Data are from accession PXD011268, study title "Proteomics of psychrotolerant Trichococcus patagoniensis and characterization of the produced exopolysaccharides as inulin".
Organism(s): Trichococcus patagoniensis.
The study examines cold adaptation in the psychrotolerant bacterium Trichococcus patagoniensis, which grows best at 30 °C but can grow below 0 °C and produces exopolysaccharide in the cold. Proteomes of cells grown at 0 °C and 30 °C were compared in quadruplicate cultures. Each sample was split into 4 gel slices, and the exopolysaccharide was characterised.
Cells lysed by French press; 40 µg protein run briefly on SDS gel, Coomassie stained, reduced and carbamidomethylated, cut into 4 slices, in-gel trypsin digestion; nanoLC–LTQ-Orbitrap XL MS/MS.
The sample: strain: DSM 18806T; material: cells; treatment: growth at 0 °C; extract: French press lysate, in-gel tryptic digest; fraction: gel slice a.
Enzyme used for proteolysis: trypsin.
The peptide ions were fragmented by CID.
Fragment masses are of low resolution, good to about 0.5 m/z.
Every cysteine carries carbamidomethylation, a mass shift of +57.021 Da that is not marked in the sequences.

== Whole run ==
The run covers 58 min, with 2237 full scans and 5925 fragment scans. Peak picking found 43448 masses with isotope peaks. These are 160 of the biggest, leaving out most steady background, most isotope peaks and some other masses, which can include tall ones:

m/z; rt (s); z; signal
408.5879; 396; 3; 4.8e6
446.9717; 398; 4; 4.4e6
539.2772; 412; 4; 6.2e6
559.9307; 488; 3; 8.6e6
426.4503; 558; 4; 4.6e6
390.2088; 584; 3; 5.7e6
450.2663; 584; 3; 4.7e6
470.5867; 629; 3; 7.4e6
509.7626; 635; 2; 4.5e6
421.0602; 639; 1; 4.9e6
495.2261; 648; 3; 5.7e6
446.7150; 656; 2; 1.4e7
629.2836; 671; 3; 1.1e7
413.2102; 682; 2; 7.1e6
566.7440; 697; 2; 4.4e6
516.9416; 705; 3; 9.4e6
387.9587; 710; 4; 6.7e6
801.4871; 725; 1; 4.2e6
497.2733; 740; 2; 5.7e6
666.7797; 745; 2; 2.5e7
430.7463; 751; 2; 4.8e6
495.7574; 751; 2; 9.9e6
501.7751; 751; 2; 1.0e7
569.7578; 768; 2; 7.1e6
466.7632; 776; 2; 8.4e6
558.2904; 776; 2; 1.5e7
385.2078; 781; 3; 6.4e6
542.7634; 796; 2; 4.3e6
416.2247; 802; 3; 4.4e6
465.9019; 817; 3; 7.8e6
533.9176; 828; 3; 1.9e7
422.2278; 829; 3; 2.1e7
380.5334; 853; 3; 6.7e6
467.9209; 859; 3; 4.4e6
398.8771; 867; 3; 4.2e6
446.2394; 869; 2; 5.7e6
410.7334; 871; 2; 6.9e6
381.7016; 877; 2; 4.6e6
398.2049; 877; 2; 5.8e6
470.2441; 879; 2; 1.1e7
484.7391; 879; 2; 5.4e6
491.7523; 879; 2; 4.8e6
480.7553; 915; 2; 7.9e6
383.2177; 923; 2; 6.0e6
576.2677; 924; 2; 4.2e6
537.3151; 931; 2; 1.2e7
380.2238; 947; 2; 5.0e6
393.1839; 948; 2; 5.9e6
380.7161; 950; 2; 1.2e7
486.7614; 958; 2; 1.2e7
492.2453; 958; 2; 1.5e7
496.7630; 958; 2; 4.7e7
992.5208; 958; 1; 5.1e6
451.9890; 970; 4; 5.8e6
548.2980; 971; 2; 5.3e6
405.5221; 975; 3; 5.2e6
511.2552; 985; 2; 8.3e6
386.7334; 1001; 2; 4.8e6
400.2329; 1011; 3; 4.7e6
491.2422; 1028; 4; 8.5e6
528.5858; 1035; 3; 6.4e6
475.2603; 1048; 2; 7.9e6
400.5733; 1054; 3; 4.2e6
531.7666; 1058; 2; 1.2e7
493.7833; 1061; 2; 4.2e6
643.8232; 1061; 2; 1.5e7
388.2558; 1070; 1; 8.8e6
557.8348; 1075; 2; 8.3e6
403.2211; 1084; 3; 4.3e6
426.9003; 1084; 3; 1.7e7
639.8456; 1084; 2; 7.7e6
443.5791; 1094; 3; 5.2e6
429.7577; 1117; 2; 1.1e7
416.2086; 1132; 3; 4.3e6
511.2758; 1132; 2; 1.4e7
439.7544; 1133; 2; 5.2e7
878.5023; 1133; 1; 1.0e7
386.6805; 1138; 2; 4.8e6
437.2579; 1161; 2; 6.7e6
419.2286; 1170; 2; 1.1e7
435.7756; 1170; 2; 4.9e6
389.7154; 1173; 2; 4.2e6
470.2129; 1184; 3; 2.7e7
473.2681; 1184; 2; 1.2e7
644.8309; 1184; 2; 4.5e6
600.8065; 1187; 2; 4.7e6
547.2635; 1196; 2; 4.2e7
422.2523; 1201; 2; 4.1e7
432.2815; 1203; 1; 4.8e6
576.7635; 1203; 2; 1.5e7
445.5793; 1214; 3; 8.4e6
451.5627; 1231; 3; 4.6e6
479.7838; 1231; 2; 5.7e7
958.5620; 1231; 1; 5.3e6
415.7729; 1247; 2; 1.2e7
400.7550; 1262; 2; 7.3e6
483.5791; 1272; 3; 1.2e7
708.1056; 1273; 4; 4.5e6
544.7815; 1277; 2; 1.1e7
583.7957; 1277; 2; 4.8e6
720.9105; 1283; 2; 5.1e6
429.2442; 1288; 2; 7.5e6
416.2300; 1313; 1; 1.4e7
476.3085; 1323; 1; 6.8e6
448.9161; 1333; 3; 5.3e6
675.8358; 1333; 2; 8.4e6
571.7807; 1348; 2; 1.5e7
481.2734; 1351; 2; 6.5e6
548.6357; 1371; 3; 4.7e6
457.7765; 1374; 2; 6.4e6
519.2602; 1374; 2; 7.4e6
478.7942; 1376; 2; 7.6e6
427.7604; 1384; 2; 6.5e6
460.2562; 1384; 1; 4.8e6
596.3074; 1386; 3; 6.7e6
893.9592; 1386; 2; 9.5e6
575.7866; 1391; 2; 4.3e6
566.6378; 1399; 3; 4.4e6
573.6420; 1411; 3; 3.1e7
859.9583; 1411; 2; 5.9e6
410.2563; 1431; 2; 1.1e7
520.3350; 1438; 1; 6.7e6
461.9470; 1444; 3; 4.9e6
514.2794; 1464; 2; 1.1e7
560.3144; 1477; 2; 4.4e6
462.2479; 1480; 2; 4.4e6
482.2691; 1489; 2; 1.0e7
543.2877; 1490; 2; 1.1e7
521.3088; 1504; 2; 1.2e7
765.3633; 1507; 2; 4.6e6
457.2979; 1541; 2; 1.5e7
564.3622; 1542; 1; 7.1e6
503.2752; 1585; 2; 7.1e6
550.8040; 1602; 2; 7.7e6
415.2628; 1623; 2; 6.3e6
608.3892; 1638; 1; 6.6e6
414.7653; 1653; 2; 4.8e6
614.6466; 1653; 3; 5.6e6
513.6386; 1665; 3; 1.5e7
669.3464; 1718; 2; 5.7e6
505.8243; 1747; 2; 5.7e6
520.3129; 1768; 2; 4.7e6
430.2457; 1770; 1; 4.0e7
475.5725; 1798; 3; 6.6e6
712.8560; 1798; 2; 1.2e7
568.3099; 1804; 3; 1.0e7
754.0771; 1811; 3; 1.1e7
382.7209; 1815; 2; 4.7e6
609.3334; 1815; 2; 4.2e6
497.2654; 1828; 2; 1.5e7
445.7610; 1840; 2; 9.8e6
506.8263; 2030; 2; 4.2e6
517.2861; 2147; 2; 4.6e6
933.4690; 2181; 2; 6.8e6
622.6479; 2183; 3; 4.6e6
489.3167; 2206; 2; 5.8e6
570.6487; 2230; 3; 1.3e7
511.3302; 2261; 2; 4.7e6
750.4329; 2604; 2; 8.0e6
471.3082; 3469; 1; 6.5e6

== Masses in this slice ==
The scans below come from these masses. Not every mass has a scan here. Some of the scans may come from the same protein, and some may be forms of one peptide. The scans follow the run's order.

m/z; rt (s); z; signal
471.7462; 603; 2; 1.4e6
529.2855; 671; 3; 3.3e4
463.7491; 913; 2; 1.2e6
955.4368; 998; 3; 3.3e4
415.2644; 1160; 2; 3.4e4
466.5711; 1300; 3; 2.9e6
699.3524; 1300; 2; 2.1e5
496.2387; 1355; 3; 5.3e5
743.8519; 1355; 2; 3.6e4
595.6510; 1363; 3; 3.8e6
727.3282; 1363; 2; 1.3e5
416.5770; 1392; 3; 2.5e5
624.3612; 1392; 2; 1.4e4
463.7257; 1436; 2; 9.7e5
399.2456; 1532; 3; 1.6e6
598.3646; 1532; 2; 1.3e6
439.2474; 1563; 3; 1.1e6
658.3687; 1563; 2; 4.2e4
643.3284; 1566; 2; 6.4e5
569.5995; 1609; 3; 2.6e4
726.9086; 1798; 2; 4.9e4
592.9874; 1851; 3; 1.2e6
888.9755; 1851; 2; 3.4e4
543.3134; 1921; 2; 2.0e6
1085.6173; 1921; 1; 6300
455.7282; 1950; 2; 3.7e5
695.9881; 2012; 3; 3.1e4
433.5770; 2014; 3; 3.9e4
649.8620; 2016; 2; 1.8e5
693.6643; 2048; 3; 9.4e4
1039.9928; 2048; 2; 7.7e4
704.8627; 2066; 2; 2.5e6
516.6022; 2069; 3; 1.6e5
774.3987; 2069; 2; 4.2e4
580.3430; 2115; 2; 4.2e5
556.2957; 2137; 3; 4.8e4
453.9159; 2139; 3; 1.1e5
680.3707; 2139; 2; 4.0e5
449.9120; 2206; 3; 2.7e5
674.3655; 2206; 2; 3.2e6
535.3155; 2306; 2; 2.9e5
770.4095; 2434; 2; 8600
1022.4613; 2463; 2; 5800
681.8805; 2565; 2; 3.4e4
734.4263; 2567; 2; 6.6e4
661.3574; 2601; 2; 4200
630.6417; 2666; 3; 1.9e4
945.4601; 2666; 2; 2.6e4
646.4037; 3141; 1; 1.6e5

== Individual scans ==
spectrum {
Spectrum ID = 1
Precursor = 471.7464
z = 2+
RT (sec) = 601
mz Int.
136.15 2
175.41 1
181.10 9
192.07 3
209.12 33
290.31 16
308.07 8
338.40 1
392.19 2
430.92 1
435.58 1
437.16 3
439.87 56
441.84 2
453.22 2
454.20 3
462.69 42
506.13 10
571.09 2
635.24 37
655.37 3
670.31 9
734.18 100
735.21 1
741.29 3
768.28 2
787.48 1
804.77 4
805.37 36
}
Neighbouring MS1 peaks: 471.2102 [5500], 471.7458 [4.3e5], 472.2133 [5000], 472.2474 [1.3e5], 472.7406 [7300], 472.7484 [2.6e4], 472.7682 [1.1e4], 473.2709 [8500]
Sequence: HAVEAM[Oxidation]IR [very strong, 99%]
Explained peaks: y6 (734.18), p-H2O(2+) (462.69), y5 (635.24), y7 (805.37), b2 (209.12), b3-H2O (290.31), y4 (506.13), a2 (181.10), b3 (308.07), b6 (655.37), b4 (437.16), b2-NH3 (192.07), b7 (768.28), y6+i (735.21)

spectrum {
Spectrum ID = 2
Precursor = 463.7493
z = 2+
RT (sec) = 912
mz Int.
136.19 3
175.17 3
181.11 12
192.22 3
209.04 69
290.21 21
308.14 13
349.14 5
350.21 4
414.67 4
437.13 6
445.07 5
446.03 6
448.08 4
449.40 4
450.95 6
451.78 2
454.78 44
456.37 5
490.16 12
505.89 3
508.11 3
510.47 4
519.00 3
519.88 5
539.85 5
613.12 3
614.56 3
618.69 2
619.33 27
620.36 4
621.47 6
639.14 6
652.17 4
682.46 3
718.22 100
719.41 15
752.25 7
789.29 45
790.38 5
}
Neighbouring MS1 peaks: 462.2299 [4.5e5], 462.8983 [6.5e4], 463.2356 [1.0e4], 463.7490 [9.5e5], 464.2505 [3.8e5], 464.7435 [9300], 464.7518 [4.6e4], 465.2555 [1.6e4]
Relative to scan 1, this peptide measures about 15.99 Da lighter. Recurring here: scan 1's b2, b3 and b4. Shifted by that mass: that scan's b6 to 639.14, b7 to 752.25, y4 to 490.16, y5 to 619.33, y6 to 718.22.
Sequence: HAVEAMIR [very strong, 99%]
Explained peaks: y6 (718.22), b2 (209.04), y7 (789.29), p-H2O(2+) (454.78), y5 (619.33), b3-H2O (290.21), y6+i (719.41), b3 (308.14), y4 (490.16), a2 (181.11), b7 (752.25), b4 (437.13), b6 (639.14), y7+i (790.38), y5+i (620.36), b5 (508.11)

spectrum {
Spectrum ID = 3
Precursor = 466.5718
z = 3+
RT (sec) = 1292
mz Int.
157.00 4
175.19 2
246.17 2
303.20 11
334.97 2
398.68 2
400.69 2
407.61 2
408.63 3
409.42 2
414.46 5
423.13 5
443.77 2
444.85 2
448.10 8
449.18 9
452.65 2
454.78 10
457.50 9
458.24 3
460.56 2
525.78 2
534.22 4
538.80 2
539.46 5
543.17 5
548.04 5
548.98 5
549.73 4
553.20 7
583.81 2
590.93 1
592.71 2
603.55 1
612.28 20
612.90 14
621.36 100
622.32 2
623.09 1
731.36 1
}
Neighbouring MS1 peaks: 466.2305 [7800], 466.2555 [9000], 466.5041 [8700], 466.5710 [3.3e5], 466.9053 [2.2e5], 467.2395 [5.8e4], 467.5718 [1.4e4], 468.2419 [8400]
Sequence: GVGVRDFNSYGAR [very strong, 99%]
Explained peaks: y11(2+) (621.36), b12(2+) or y11-H2O(2+) (612.28), y3 (303.20), b9-H2O(2+) (457.50), y4-NH3 (449.18), y5 (553.20), y9(2+) (543.17), b8(2+) (423.13), b10-H2O(2+) (539.46), y9-H2O(2+) (534.22), y10(2+) (592.71)

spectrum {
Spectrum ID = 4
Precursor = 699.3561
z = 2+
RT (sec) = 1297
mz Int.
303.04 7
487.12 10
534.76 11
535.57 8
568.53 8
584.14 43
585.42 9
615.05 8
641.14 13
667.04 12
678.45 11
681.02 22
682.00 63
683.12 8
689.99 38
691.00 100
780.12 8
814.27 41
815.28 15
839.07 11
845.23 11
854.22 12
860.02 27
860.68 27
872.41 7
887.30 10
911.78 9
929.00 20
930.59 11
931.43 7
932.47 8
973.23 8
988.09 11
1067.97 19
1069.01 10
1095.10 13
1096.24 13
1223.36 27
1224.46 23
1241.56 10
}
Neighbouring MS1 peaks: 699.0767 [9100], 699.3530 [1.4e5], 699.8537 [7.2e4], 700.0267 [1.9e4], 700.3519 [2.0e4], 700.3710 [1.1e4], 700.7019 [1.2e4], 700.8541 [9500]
Sequence: GVGVRDFNSYGAR [very strong, 99%]
Explained peaks: p-NH3(2+) (691.00), b6 (584.14), y7 (814.27), p-H2O(2+) (689.99), b12 (1223.36), b12+i (1224.46), y8 (929.00), y7+i (815.28), b10 (1095.10), y6 (667.04), b8 (845.23), y11 (1241.56), b9 (932.47), y3 (303.04)

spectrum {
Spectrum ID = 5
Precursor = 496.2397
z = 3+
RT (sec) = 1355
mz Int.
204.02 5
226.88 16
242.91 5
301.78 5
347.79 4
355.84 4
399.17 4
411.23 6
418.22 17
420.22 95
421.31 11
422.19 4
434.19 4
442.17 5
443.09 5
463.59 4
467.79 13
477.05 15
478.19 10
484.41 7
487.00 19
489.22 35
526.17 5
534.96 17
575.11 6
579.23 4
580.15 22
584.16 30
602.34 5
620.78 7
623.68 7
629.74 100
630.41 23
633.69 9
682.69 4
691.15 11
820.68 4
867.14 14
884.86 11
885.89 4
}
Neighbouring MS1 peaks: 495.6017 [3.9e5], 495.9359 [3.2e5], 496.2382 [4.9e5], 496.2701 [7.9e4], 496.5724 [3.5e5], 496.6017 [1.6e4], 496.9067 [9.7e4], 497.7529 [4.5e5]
Sequence: DGM[Oxidation]VHISELANER [strong, 90%]
Explained peaks: y4 (489.22), y9(2+) (534.96), y3 (418.22), y5(2+) (301.78), y5 (602.34), b8-H2O(2+) (434.19)

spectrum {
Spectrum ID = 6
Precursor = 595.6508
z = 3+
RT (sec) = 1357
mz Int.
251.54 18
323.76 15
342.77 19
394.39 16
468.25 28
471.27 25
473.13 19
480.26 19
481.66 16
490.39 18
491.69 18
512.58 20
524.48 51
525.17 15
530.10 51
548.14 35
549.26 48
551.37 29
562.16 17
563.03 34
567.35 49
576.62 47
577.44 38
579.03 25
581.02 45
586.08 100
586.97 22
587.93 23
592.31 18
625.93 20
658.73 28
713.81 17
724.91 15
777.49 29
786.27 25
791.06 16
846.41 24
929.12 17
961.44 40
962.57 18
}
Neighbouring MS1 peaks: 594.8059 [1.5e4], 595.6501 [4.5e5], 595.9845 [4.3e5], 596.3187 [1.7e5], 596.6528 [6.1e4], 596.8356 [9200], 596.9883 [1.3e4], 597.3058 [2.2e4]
Sequence: unassigned

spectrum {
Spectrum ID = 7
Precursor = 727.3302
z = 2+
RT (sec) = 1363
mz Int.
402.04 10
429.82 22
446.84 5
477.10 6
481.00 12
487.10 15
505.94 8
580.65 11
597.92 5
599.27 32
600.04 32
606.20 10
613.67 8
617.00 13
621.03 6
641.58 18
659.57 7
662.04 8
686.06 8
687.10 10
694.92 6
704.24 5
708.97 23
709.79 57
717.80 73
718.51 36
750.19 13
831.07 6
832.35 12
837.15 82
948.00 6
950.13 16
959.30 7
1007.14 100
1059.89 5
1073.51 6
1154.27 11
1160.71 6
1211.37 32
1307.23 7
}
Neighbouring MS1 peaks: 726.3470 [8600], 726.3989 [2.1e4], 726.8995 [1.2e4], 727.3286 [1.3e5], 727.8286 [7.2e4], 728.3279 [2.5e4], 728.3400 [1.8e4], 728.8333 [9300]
Sequence: GNAGFGLSEDETEK [very strong, 99%]
Explained peaks: y9 (1007.14), y7 (837.15), p-H2O(2+) (718.51), b7-NH3 (600.04), y11 (1211.37), b5-NH3 (429.82), y12(2+) (641.58), y8 (950.13), b6-NH3 (487.10), b7 (617.00), y6 (750.19), y10 (1154.27), b8-NH3 (687.10), y11(2+) (606.20), b8-H2O (686.06), y4 (505.94), b13 (1307.23), y5 (621.03), b10 (948.00), b8 (704.24), b5 (446.84)

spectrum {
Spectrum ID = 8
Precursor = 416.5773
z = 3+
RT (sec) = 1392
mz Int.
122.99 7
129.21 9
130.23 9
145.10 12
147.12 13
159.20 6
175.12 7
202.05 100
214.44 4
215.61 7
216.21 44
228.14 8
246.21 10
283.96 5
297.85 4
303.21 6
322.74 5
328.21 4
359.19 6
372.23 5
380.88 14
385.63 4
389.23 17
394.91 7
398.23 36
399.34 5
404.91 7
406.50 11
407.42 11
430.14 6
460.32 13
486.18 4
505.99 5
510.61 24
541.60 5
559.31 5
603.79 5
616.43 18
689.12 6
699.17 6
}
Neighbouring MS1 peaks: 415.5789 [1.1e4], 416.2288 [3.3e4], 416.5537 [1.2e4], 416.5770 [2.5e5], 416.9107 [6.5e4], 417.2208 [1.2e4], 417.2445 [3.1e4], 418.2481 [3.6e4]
Sequence: FEKGINVATIR [strong, 90%]
Explained peaks: y3 (389.23), y4 (460.32), y2(2+) (145.10), y1 (175.12), b7(2+) (394.91), b8(2+) (430.14), y5 (559.31), y3-NH3 (372.23)

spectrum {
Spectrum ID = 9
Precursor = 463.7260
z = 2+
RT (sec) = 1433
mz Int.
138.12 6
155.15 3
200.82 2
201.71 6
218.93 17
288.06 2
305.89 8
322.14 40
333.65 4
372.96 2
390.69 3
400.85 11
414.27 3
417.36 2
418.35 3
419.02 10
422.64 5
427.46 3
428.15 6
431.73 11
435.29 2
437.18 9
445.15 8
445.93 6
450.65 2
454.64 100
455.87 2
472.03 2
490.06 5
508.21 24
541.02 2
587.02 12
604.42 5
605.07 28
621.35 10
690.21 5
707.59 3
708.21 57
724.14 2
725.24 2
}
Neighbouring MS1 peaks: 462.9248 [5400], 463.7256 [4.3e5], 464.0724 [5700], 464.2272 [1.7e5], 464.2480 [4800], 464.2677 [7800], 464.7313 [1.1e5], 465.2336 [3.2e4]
Sequence: AM[Oxidation]SLADFR [very strong, 99%]
Explained peaks: p-H2O(2+) (454.64), y6 (708.21), y2 (322.14), b6 (605.07), y4 (508.21), b2 (218.93), b6-H2O (587.02), b4-H2O (400.85), b4 (419.02), y5 (621.35), y3 (437.18), b3 (305.89), y7(2+) (428.15), y6-H2O (690.21), b2-H2O (200.82), b3-H2O (288.06), b5-H2O (472.03)

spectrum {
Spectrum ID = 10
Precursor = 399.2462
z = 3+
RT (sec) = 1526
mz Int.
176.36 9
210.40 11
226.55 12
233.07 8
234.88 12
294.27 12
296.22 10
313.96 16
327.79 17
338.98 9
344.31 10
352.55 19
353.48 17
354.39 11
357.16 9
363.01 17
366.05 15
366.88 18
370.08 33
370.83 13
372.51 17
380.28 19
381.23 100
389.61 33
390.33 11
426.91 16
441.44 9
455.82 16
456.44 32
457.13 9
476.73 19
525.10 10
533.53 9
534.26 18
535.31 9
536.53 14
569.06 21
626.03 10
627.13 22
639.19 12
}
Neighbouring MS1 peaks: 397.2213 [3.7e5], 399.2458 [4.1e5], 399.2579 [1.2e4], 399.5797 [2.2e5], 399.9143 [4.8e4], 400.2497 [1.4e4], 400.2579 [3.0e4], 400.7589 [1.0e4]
Sequence: RAVELGLNVPK [strong, 95%]
Explained peaks: b7(2+) (370.08), y6 (627.13), b5 (569.06), b9(2+) (476.73), y6(2+) or b6(2+) (313.96), y7(2+) (370.83), b6 (626.03), b10(2+) (525.10), y4 (457.13)

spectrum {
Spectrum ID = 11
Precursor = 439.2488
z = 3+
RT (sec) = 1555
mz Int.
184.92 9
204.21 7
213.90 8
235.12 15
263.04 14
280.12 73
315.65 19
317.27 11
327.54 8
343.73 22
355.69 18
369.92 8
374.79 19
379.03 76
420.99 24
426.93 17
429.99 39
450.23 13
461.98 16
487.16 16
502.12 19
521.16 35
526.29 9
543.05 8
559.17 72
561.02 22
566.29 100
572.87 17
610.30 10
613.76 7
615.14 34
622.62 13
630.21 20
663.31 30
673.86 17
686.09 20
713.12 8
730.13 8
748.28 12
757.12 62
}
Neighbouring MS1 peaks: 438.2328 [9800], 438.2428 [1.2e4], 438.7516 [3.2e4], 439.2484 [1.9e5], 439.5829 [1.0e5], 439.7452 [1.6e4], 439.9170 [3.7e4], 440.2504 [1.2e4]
Sequence: ALKFPEAPVSEK [very strong, 99%]
Explained peaks: y10(2+) (566.29), b7(2+) (379.03), y5(2+) (280.12), y5 (559.17), b7 (757.12), b10(2+) (521.16), b6(2+) (343.73), y6 (630.21), b6 (686.09), y6(2+) (315.65), y9(2+) (502.12), y4 (461.98), y11(2+) (622.62), b2 (184.92), y11-H2O(2+) (613.76)

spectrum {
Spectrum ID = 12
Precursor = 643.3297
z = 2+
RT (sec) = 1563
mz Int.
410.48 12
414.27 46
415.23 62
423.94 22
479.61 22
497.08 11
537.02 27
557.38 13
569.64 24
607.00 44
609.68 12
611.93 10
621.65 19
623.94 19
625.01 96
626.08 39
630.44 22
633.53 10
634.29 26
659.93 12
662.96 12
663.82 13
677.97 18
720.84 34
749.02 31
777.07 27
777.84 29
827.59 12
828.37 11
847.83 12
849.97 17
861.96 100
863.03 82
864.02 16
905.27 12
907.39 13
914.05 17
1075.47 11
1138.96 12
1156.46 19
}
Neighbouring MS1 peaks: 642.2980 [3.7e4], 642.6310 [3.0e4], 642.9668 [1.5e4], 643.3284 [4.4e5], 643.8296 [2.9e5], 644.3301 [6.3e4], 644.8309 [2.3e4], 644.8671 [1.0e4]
Sequence: GSAYEVAAIYNK [very weak, 25%]
Explained peaks: b6 (607.00), b8 (749.02), y4 (537.02), p-H2O(2+) (634.29), y3 (423.94), b7 (677.97)

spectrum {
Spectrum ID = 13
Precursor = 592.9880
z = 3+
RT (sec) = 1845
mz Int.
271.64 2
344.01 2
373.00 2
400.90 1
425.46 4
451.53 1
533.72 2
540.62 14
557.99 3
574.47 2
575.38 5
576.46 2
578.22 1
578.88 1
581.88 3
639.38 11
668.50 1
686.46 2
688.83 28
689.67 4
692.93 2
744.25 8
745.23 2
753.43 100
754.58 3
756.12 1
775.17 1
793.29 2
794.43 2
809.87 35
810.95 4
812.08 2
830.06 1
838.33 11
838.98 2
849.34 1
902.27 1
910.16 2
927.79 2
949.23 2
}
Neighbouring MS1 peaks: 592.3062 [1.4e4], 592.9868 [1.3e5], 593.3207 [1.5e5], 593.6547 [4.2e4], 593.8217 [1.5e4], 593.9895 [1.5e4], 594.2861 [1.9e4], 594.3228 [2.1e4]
Sequence: TGIEVDDVVYPGKGLSK [very strong, 99%]
Explained peaks: y14(2+) (753.43), y15(2+) (809.87), y13(2+) (688.83), y15(3+) (540.62), y12(2+) (639.38), y16(2+) (838.33), y14-H2O(2+) (744.25), y8(2+) (425.46), y11(2+) (581.88), y7 (686.46)

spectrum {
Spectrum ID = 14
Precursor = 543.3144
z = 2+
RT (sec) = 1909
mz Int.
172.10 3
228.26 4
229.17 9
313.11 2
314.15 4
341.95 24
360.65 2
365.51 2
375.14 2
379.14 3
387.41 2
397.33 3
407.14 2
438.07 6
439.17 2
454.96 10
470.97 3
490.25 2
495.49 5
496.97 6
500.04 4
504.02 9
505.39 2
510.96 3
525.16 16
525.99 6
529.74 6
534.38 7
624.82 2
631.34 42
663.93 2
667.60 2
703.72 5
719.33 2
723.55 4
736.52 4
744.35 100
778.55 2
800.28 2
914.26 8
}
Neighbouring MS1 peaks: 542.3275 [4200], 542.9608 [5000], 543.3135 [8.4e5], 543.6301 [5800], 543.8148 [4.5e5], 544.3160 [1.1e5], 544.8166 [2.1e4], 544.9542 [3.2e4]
Sequence: NGGILPM[Oxidation]VIR [very strong, 99%]
Explained peaks: y6 (744.35), y5 (631.34), b4 (341.95), b5 (454.96), b3 (229.17), b5-NH3 (438.07), a4 (314.15), b2 (172.10), b5-NH3+i (439.17), y3 (387.41)

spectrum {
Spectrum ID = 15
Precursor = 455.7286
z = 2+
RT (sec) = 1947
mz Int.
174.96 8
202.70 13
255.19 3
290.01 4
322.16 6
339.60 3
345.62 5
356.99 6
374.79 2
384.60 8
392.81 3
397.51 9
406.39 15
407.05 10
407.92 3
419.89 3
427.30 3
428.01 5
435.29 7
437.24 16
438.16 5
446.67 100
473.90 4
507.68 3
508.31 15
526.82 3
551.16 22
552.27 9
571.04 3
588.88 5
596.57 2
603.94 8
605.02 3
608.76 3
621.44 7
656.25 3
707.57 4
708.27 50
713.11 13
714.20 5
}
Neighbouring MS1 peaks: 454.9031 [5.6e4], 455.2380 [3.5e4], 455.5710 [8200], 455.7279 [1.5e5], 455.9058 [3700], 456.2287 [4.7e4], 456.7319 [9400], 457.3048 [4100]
Against scan 9, the neutral mass is about 15.99 Da lighter. The peaks in common include that scan's y2, y3, y4 and y6. Moved by the same mass: scan 9's b2 to 202.70, b3 to 290.01.
Sequence: AMSLADFR [very strong, 99%]
Explained peaks: p-H2O(2+) (446.67), y6 (708.27), y3 (437.24), y4 (508.31), b2 (202.70), y2 (322.16), y3+i (438.16), b3 (290.01)

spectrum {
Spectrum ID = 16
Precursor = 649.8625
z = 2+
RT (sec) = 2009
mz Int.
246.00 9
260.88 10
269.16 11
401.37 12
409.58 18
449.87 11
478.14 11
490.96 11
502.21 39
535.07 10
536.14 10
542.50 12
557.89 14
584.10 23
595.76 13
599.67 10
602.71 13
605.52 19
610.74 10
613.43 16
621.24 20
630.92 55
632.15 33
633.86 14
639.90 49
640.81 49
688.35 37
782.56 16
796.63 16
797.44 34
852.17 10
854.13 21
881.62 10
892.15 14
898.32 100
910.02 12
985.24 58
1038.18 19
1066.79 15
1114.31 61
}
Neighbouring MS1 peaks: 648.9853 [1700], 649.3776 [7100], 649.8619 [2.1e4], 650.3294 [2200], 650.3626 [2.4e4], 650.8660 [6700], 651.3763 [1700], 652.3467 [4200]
Sequence: IAESPLWLQNK [very strong, 99%]
Explained peaks: y7 (898.32), y9 (1114.31), y8 (985.24), y4 (502.21), y5 (688.35), b7 (797.44), y9(2+) (557.89), y6(2+) or b4 (401.37), y7(2+) (449.87), y2 (260.88)

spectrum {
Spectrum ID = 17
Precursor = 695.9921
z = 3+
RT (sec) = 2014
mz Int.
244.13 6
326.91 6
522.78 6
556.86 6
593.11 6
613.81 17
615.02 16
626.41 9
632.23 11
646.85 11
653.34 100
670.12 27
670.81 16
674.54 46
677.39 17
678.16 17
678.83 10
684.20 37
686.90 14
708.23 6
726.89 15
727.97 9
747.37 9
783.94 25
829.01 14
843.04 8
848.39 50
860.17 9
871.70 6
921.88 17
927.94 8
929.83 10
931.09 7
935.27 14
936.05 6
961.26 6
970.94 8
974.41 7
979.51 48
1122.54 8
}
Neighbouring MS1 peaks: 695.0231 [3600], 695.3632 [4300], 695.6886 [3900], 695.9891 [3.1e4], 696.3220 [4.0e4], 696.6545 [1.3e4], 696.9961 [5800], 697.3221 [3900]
Sequence: GADM[Oxidation]ENILNFEKDYPDAK [very strong, 99%]
Explained peaks: y16(3+) (653.34), y14(2+) (848.39), y16(2+) (979.51), y11(2+) (670.12), y13(2+) (783.94), y10(2+) (613.81), y15(2+) (921.88), y17(3+) (677.39), y12(2+) (726.89), b14(2+) (829.01), b16(2+) (935.27), b7 or b13(2+) (747.37), b8 (860.17), b9 (974.41), y6 (708.23), b3 (244.13), y5 (593.11), y9(2+) (556.86)

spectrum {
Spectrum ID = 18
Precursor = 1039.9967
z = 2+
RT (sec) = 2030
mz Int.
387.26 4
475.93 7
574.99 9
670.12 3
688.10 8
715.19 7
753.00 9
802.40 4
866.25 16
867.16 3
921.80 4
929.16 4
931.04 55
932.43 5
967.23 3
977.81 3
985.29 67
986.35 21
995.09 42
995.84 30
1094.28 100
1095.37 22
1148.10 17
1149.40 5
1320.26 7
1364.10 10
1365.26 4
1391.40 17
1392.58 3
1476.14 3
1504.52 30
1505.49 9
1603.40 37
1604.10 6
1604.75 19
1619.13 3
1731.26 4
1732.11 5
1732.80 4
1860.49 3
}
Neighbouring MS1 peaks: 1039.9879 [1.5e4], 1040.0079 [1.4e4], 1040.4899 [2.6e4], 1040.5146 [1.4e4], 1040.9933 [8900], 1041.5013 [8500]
Sequence: CADIVRSEYPEALVQEEA [very strong, 99%]
Explained peaks: b9 (1094.28), y9 (985.29), b8 (931.04), b17(2+) (995.09), b14 (1603.40), b13 (1504.52), b9+i (1095.37), y9+i (986.35), y10 (1148.10), b12 (1391.40), b15(2+) (866.25), y5 (574.99), b13(2+) (753.00), b13+i (1505.49), y6 (688.10), y4 (475.93), b6 (715.19), b11 (1320.26), y15 (1732.80), b12+i (1392.58), b16 (1860.49), y6-H2O (670.12), y9-H2O (967.23)

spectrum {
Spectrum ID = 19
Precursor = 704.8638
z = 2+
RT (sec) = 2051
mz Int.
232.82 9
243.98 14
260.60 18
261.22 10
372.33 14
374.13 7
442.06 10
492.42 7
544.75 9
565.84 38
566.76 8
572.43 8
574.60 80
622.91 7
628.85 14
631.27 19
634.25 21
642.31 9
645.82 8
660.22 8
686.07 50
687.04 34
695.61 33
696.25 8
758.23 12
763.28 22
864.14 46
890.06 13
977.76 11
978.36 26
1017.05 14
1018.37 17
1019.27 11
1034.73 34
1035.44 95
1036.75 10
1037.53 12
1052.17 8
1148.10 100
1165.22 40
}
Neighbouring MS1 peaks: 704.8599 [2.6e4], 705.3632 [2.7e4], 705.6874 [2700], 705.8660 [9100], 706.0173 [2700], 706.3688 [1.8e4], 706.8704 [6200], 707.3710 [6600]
Sequence: FLIGNTEDFQPK [very strong, 99%]
Explained peaks: y9 (1035.44), y10(2+) (574.60), y7 (864.14), b10 (1165.22), y10-H2O(2+) (565.84), p-H2O(2+) (695.61), y8 (978.36), y6 (763.28), y5 (634.25), y11(2+) (631.27), y9-NH3 (1018.37), y3 (372.33), y2 (243.98), b9 (1037.53), b7-NH3 (758.23), y9-NH3+i (1019.27), b2 (261.22), b3 (374.13)

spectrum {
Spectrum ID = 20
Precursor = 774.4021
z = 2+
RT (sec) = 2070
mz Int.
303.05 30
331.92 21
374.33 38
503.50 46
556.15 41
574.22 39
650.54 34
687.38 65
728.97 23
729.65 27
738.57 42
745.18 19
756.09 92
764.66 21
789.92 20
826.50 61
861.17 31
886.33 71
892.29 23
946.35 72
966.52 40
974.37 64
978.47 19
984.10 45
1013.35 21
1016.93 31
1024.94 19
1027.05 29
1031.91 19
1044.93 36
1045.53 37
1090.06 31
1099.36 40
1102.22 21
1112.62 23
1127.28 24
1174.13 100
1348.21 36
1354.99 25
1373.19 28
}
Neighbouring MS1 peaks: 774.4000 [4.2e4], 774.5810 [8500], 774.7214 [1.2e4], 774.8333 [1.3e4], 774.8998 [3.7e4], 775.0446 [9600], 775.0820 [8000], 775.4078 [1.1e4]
Sequence: M[Oxidation]TTALQQAIAEAQR [very strong, 99%]
Explained peaks: y8 (886.33), y6 (687.38), b9 (974.37), y5 (574.22), y3 (374.33), b10 (1045.53), y12(2+) (650.54), b8 (861.17), y2 (303.05), y10 (1127.28), b3-H2O (331.92)

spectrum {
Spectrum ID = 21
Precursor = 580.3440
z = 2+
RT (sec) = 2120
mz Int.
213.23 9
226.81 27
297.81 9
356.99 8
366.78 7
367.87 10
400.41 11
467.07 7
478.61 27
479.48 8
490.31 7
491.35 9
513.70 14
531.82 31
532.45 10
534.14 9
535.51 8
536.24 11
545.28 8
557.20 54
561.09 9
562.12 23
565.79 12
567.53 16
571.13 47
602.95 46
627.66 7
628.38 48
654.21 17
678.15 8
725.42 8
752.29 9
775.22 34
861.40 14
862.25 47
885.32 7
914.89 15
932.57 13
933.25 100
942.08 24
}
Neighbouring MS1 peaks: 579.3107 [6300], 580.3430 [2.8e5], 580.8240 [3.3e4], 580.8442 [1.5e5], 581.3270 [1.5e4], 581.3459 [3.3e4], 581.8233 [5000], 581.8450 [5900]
Sequence: LLASFAPIEKA [very strong, 99%]
Explained peaks: y9 (933.25), y5 (557.20), y6 (628.38), y8 (862.25), p-H2O(2+) (571.13), b6 (602.95), y7 (775.22), b2 (226.81), b9 (942.08), b3 (297.81), a4 (356.99), b10(2+) (535.51), b4-H2O (366.78), y9(2+) (467.07)

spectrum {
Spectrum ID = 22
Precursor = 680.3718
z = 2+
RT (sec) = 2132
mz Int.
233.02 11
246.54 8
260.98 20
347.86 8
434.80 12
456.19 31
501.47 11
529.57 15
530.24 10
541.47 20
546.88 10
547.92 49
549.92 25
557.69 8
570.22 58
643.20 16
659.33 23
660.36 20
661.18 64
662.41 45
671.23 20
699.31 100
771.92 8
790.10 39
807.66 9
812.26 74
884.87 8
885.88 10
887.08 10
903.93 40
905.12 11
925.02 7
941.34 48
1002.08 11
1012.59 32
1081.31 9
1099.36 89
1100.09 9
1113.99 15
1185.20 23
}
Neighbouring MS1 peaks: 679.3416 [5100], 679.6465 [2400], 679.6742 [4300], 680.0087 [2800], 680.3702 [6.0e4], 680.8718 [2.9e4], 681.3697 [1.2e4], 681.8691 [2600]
Sequence: FISAEIENPLAR [very strong, 99%]
Explained peaks: y6 (699.31), y10 (1099.36), y7 (812.26), b6 (661.18), y5 (570.22), b5 (547.92), y8 (941.34), b7 (790.10), y9 (1012.59), y4 (456.19), b2 (260.98), p-H2O(2+) (671.23), b6-H2O (643.20), a2 (233.02), b5-H2O (530.24), y10-H2O (1081.31), b3 (347.86)

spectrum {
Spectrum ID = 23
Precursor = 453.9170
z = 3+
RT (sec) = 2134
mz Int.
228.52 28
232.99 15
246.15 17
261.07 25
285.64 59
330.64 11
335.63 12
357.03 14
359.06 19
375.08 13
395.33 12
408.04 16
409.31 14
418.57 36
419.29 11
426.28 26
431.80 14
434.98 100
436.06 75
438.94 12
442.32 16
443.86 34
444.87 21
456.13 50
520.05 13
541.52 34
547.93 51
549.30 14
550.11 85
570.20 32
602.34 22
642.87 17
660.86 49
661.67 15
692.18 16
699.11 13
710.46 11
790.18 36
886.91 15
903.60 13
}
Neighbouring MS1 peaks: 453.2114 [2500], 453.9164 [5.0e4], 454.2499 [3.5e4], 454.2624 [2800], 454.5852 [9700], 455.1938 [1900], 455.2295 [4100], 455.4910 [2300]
The same neutral mass as scan 22, at another charge and at about the same time. Recurring here: that scan's b2, b5, b7, y4, y5 and y6.
Sequence: FISAEIENPLAR [very strong, 99%]
Explained peaks: y10(2+) (550.11), y5(2+) (285.64), b5 (547.93), y4 (456.13), b7 (790.18), b8-H2O(2+) (443.86), y5 (570.20), y4(2+) (228.52), b2 (261.07), y3 (359.06), y2 (246.15), a2 (232.99), y6 (699.11)

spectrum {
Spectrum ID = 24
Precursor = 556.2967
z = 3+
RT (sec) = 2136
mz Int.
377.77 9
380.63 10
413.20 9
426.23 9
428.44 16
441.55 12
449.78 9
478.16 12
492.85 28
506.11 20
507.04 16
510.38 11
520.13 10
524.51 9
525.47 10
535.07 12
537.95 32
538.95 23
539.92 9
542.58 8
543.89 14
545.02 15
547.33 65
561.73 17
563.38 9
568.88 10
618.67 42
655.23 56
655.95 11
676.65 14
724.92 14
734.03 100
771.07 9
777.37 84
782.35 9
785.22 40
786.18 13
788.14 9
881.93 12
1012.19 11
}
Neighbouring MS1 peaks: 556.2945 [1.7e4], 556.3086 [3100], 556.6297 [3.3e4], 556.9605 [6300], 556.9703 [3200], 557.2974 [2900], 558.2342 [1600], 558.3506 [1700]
Sequence: ISDDILKQVSETYR [very strong, 99%]
Explained peaks: y12(2+) (734.03), y13(2+) (777.37), y5 (655.23), y10(2+) (618.67), b7 (785.22), b5 (543.89), b7+i (786.18), y7 (881.93), y7(2+) (441.55), b9 (1012.19)

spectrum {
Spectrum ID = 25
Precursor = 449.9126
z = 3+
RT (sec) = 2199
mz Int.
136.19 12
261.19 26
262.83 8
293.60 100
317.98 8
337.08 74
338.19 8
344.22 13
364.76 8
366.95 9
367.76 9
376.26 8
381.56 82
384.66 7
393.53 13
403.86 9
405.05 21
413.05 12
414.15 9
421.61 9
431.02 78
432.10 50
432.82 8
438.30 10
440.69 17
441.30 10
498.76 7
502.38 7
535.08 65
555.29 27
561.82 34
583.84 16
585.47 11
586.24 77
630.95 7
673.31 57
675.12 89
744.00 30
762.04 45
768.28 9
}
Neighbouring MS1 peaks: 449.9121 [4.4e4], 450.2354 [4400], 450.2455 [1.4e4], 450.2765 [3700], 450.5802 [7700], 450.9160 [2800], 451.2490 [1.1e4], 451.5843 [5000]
Sequence: YGLEVLSPIDNK [strong, 90%]
Explained peaks: y5(2+) (293.60), b6 (675.12), b7(2+) (381.56), y5 (586.24), y6(2+) (337.08), b10-H2O(2+) (535.08), y6 (673.31), y10-H2O(2+) (555.29), y2 (261.19), y11-H2O(2+) (583.84), y7(2+) (393.53), y7-H2O (768.28), y3 (376.26), y9-H2O(2+) (498.76), y7-H2O(2+) (384.66)

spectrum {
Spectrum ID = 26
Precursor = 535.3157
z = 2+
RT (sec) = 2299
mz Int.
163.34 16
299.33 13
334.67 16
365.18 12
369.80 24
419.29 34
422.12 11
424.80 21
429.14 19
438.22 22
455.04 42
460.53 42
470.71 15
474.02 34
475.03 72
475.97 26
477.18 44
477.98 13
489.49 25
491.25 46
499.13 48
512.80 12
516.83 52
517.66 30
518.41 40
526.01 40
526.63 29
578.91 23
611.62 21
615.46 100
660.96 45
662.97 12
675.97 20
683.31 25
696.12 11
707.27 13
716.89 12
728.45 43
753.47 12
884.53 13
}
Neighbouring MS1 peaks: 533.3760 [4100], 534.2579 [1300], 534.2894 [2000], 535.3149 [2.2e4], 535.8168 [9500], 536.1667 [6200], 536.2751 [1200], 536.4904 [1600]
Compared with scan 14, this peptide measures about 16.00 Da lighter. Shared peaks include scan 14's b5. Shifted by that mass: that scan's y5 to 615.46, y6 to 728.45.
Sequence: NGGILPMVIR [very strong, 98%]
Explained peaks: y5 (615.46), y6 (728.45), b5 (455.04), y4 (518.41), p-H2O(2+) (526.01), b7 (683.31), b5-NH3 (438.22)

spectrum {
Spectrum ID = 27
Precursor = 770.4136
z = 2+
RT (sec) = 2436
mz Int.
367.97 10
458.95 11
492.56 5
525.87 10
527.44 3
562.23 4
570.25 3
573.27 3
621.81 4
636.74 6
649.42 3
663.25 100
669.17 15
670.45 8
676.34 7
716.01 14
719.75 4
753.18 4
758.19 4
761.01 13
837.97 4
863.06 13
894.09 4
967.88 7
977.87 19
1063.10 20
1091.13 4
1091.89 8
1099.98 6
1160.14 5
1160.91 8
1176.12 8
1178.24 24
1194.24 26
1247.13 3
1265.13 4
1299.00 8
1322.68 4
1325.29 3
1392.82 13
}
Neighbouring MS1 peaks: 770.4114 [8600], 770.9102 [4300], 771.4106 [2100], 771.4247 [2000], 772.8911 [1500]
Sequence: TIFSLDM[Oxidation]GSLIAGAK [very strong, 99%]
Explained peaks: y13(2+) (663.25), b11 (1194.24), y12 (1178.24), b10-H2O (1063.10), y8 (716.01), y9 or b8-H2O (863.06), p-H2O(2+) (761.01), y5 (458.95), b11-H2O (1176.12), y12-H2O (1160.14), y11 (1091.13), b5 (562.23), y14(2+) (719.75), y13 (1325.29)

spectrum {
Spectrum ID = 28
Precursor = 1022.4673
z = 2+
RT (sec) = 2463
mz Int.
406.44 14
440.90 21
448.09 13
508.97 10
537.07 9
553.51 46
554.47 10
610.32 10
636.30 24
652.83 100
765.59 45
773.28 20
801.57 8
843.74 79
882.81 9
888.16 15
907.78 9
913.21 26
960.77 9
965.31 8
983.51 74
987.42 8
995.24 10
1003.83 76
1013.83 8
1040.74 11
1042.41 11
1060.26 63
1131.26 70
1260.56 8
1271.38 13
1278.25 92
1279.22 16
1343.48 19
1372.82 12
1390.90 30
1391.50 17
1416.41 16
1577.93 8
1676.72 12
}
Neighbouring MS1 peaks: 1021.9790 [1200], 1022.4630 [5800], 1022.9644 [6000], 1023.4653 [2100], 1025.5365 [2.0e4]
Sequence: [Gln->pyro-Glu]-QNGTGLVIFAGDDYGM[Oxidation]GSSR [very strong, 99%]
Explained peaks: b7 (652.83), y12 (1278.25), y11 (1131.26), y10 (1060.26), b9 (913.21), b7-NH3 (636.30), b5 (440.90), y7 (773.28), y13 (1391.50), y12+i (1279.22), b14-H2O (1416.41), y8 (888.16), b13 (1271.38), y6 (610.32), b6-NH3 (537.07)

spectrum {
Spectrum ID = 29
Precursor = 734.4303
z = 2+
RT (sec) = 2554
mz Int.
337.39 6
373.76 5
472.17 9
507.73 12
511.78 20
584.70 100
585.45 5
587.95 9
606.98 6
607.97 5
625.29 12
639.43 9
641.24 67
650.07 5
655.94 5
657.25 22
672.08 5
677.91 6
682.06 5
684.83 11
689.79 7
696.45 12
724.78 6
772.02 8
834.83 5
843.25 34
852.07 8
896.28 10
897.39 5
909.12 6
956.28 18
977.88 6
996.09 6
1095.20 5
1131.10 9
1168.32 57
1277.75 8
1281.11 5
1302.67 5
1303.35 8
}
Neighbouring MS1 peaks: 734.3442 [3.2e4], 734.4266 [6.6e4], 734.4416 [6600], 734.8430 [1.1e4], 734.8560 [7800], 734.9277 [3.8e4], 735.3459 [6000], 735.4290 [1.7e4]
Sequence: LAIVNNFALHEVK [weak, 40%]
Explained peaks: y7 (843.25), b9 (956.28), y5 or b6 (625.29), y6 (696.45), y12(2+) (677.91)

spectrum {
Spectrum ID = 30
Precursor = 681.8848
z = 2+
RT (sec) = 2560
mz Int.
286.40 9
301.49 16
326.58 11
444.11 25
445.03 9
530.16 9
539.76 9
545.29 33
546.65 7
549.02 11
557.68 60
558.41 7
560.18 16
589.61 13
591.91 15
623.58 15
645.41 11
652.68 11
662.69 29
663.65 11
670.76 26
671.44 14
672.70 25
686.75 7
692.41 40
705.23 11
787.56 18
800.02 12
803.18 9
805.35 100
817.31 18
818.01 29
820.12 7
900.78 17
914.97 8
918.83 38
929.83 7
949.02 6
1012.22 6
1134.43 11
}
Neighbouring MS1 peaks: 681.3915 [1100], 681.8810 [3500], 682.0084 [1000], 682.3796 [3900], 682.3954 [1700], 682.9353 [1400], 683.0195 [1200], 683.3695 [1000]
Sequence: IDDTILFTPLSK [very strong, 99%]
Explained peaks: y7 (805.35), y6 (692.41), y8 (918.83), y5 (545.29), y4 (444.11), p-H2O(2+) (672.70), b6 (671.44), y10 (1134.43), a5 (530.16), b5 (558.41)

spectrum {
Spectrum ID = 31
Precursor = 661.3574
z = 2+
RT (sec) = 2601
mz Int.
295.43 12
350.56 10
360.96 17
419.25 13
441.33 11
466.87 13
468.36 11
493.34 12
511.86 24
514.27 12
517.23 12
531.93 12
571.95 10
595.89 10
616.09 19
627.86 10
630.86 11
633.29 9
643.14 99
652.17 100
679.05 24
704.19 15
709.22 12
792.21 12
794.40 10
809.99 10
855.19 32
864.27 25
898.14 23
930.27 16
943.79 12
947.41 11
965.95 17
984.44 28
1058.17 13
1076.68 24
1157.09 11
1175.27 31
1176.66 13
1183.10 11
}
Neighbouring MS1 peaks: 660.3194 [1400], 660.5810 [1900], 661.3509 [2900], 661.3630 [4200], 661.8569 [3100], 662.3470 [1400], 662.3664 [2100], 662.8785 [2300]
Sequence: [Gln->pyro-Glu]-QIIEELTHEVK [very strong, 99%]
Explained peaks: p-H2O(2+) (652.17), y7 (855.19), b10 (1175.27), y8 (984.44), y4 (511.86), b8-NH3 (930.27), b9-H2O (1058.17), b4 (466.87), b7-H2O (792.21), b6 (709.22), b8 (947.41), b7 (809.99)

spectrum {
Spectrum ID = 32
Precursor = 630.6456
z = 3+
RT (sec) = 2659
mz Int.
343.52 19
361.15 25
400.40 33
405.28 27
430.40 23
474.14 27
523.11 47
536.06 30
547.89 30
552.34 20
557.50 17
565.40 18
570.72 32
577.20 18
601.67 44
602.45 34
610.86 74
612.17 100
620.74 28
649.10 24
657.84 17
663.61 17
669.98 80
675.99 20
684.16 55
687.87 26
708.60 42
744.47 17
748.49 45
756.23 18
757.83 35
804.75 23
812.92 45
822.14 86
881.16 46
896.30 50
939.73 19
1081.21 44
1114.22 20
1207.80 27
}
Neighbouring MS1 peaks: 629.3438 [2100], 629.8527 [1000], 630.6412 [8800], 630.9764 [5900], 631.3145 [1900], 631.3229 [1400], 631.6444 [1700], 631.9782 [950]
Sequence: FVEFFGPGLSSM[Oxidation]TLADR [very strong, 99%]
Explained peaks: y15(2+) (822.14), b5 (669.98), y12(2+) (610.86), y13(2+) (684.16), y8 (896.30), b4 (523.11), b8 (881.16), b10 (1081.21), b13(2+) (708.60), y14(2+) (757.83), y4 (474.14), y7(2+) (405.28), y3 (361.15), b12-H2O(2+) (649.10), b14-H2O(2+) (756.23)

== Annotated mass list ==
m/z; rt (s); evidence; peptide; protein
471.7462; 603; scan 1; HAVEAM[Oxidation]IR; Aconitate hydratase (A0A2T5IRD3)
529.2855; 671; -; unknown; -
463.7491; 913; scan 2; HAVEAMIR; Aconitate hydratase (A0A2T5IRD3)
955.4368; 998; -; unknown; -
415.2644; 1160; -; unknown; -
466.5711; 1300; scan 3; GVGVRDFNSYGAR; Aconitate hydratase (A0A2T5IRD3)
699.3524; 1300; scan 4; GVGVRDFNSYGAR; Aconitate hydratase (A0A2T5IRD3)
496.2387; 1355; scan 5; DGM[Oxidation]VHISELANER; pnp
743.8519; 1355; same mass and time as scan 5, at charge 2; DGM[Oxidation]VHISELANER; pnp
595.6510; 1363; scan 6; unknown; -
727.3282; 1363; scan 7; GNAGFGLSEDETEK; Aconitate hydratase (A0A2T5IRD3)
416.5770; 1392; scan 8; FEKGINVATIR; pheT
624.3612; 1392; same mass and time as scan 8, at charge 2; FEKGINVATIR; pheT
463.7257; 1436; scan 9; AM[Oxidation]SLADFR; ileS
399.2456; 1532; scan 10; RAVELGLNVPK; Aconitate hydratase (A0A2T5IRD3)
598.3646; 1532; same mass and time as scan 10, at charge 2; RAVELGLNVPK; Aconitate hydratase (A0A2T5IRD3)
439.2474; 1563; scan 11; ALKFPEAPVSEK; pheT
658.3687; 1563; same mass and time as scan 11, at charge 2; ALKFPEAPVSEK; pheT
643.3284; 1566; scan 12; GSAYEVAAIYNK (only a guess); pheT, if the peptide is right
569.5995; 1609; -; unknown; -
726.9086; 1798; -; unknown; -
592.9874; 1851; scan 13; TGIEVDDVVYPGKGLSK; pheT
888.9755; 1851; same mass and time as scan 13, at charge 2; TGIEVDDVVYPGKGLSK; pheT
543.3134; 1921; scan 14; NGGILPM[Oxidation]VIR; Aconitate hydratase (A0A2T5IRD3)
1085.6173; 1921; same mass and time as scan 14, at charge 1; NGGILPM[Oxidation]VIR; Aconitate hydratase (A0A2T5IRD3)
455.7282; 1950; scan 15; AMSLADFR; ileS
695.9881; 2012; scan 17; GADM[Oxidation]ENILNFEKDYPDAK; ATP-dependent DNA helicase (A0A2T5IMH2)
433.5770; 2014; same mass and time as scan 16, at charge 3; IAESPLWLQNK; pheT
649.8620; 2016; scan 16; IAESPLWLQNK; pheT
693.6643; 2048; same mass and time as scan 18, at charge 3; CADIVRSEYPEALVQEEA; ileS
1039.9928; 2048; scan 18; CADIVRSEYPEALVQEEA; ileS
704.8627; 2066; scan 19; FLIGNTEDFQPK; ileS
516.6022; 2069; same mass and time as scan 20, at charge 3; M[Oxidation]TTALQQAIAEAQR; clpB
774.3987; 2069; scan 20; M[Oxidation]TTALQQAIAEAQR; clpB
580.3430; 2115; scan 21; LLASFAPIEKA; ATP-dependent DNA helicase (A0A2T5IMH2)
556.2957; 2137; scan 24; ISDDILKQVSETYR; ileS
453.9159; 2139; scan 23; FISAEIENPLAR; clpB
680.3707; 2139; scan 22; FISAEIENPLAR; clpB
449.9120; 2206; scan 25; YGLEVLSPIDNK; ileS
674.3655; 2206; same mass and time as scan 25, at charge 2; YGLEVLSPIDNK; ileS
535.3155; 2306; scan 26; NGGILPMVIR; Aconitate hydratase (A0A2T5IRD3)
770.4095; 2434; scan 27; TIFSLDM[Oxidation]GSLIAGAK; clpB
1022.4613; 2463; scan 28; [Gln->pyro-Glu]-QNGTGLVIFAGDDYGM[Oxidation]GSSR; Aconitate hydratase (A0A2T5IRD3)
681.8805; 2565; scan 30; IDDTILFTPLSK; clpB
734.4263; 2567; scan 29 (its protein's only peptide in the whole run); LAIVNNFALHEVK (only a guess); lspA, if the peptide is right (rests on one peptide)
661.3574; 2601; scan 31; [Gln->pyro-Glu]-QIIEELTHEVK; pnp
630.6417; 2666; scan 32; FVEFFGPGLSSM[Oxidation]TLADR; Aconitate hydratase (A0A2T5IRD3)
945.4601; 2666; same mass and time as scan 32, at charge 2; FVEFFGPGLSSM[Oxidation]TLADR; Aconitate hydratase (A0A2T5IRD3)
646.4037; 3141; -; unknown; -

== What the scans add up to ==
- Scans 1, 2, 3, 4, 7, 10, 14, 26, 28 and 32: 7 peptides of Aconitate hydratase (C8U37_101223, A0A2T5IRD3). These scans cover residues 285-301, 404-417, 461-471, 600-607, 706-718, 768-787 and 887-896 of its 903 residues.
- Scans 5 and 31: 2 peptides of Polyribonucleotide nucleotidyltransferase (pnp, A0A2T5IRH4). These scans cover residues 614-624 and 650-662 of its 702 residues.
- Scans 8, 11, 13 and 16: 4 peptides of Phenylalanine--tRNA ligase beta subunit (pheT, A0A2T5IKM8). These scans cover residues 29-45, 193-204, 235-245 and 369-379 of its 804 residues. Scan 12 may belong here too.
- Scans 9, 15, 18, 19, 24 and 25: 5 peptides of Isoleucine--tRNA ligase (ileS, A0A2T5IR36). These scans cover residues 114-121, 339-350, 631-644, 652-663 and 909-926 of its 926 residues.
- Scans 17 and 21: 2 peptides of ATP-dependent DNA helicase (C8U37_10698, A0A2T5IMH2). These scans cover residues 260-277 and 747-757 of its 757 residues.
- Scans 20, 22, 23, 27 and 30: 4 peptides of Chaperone protein ClpB (clpB, A0A2T5IAE4). These scans cover residues 6-19, 238-252, 765-776 and 828-839 of its 873 residues.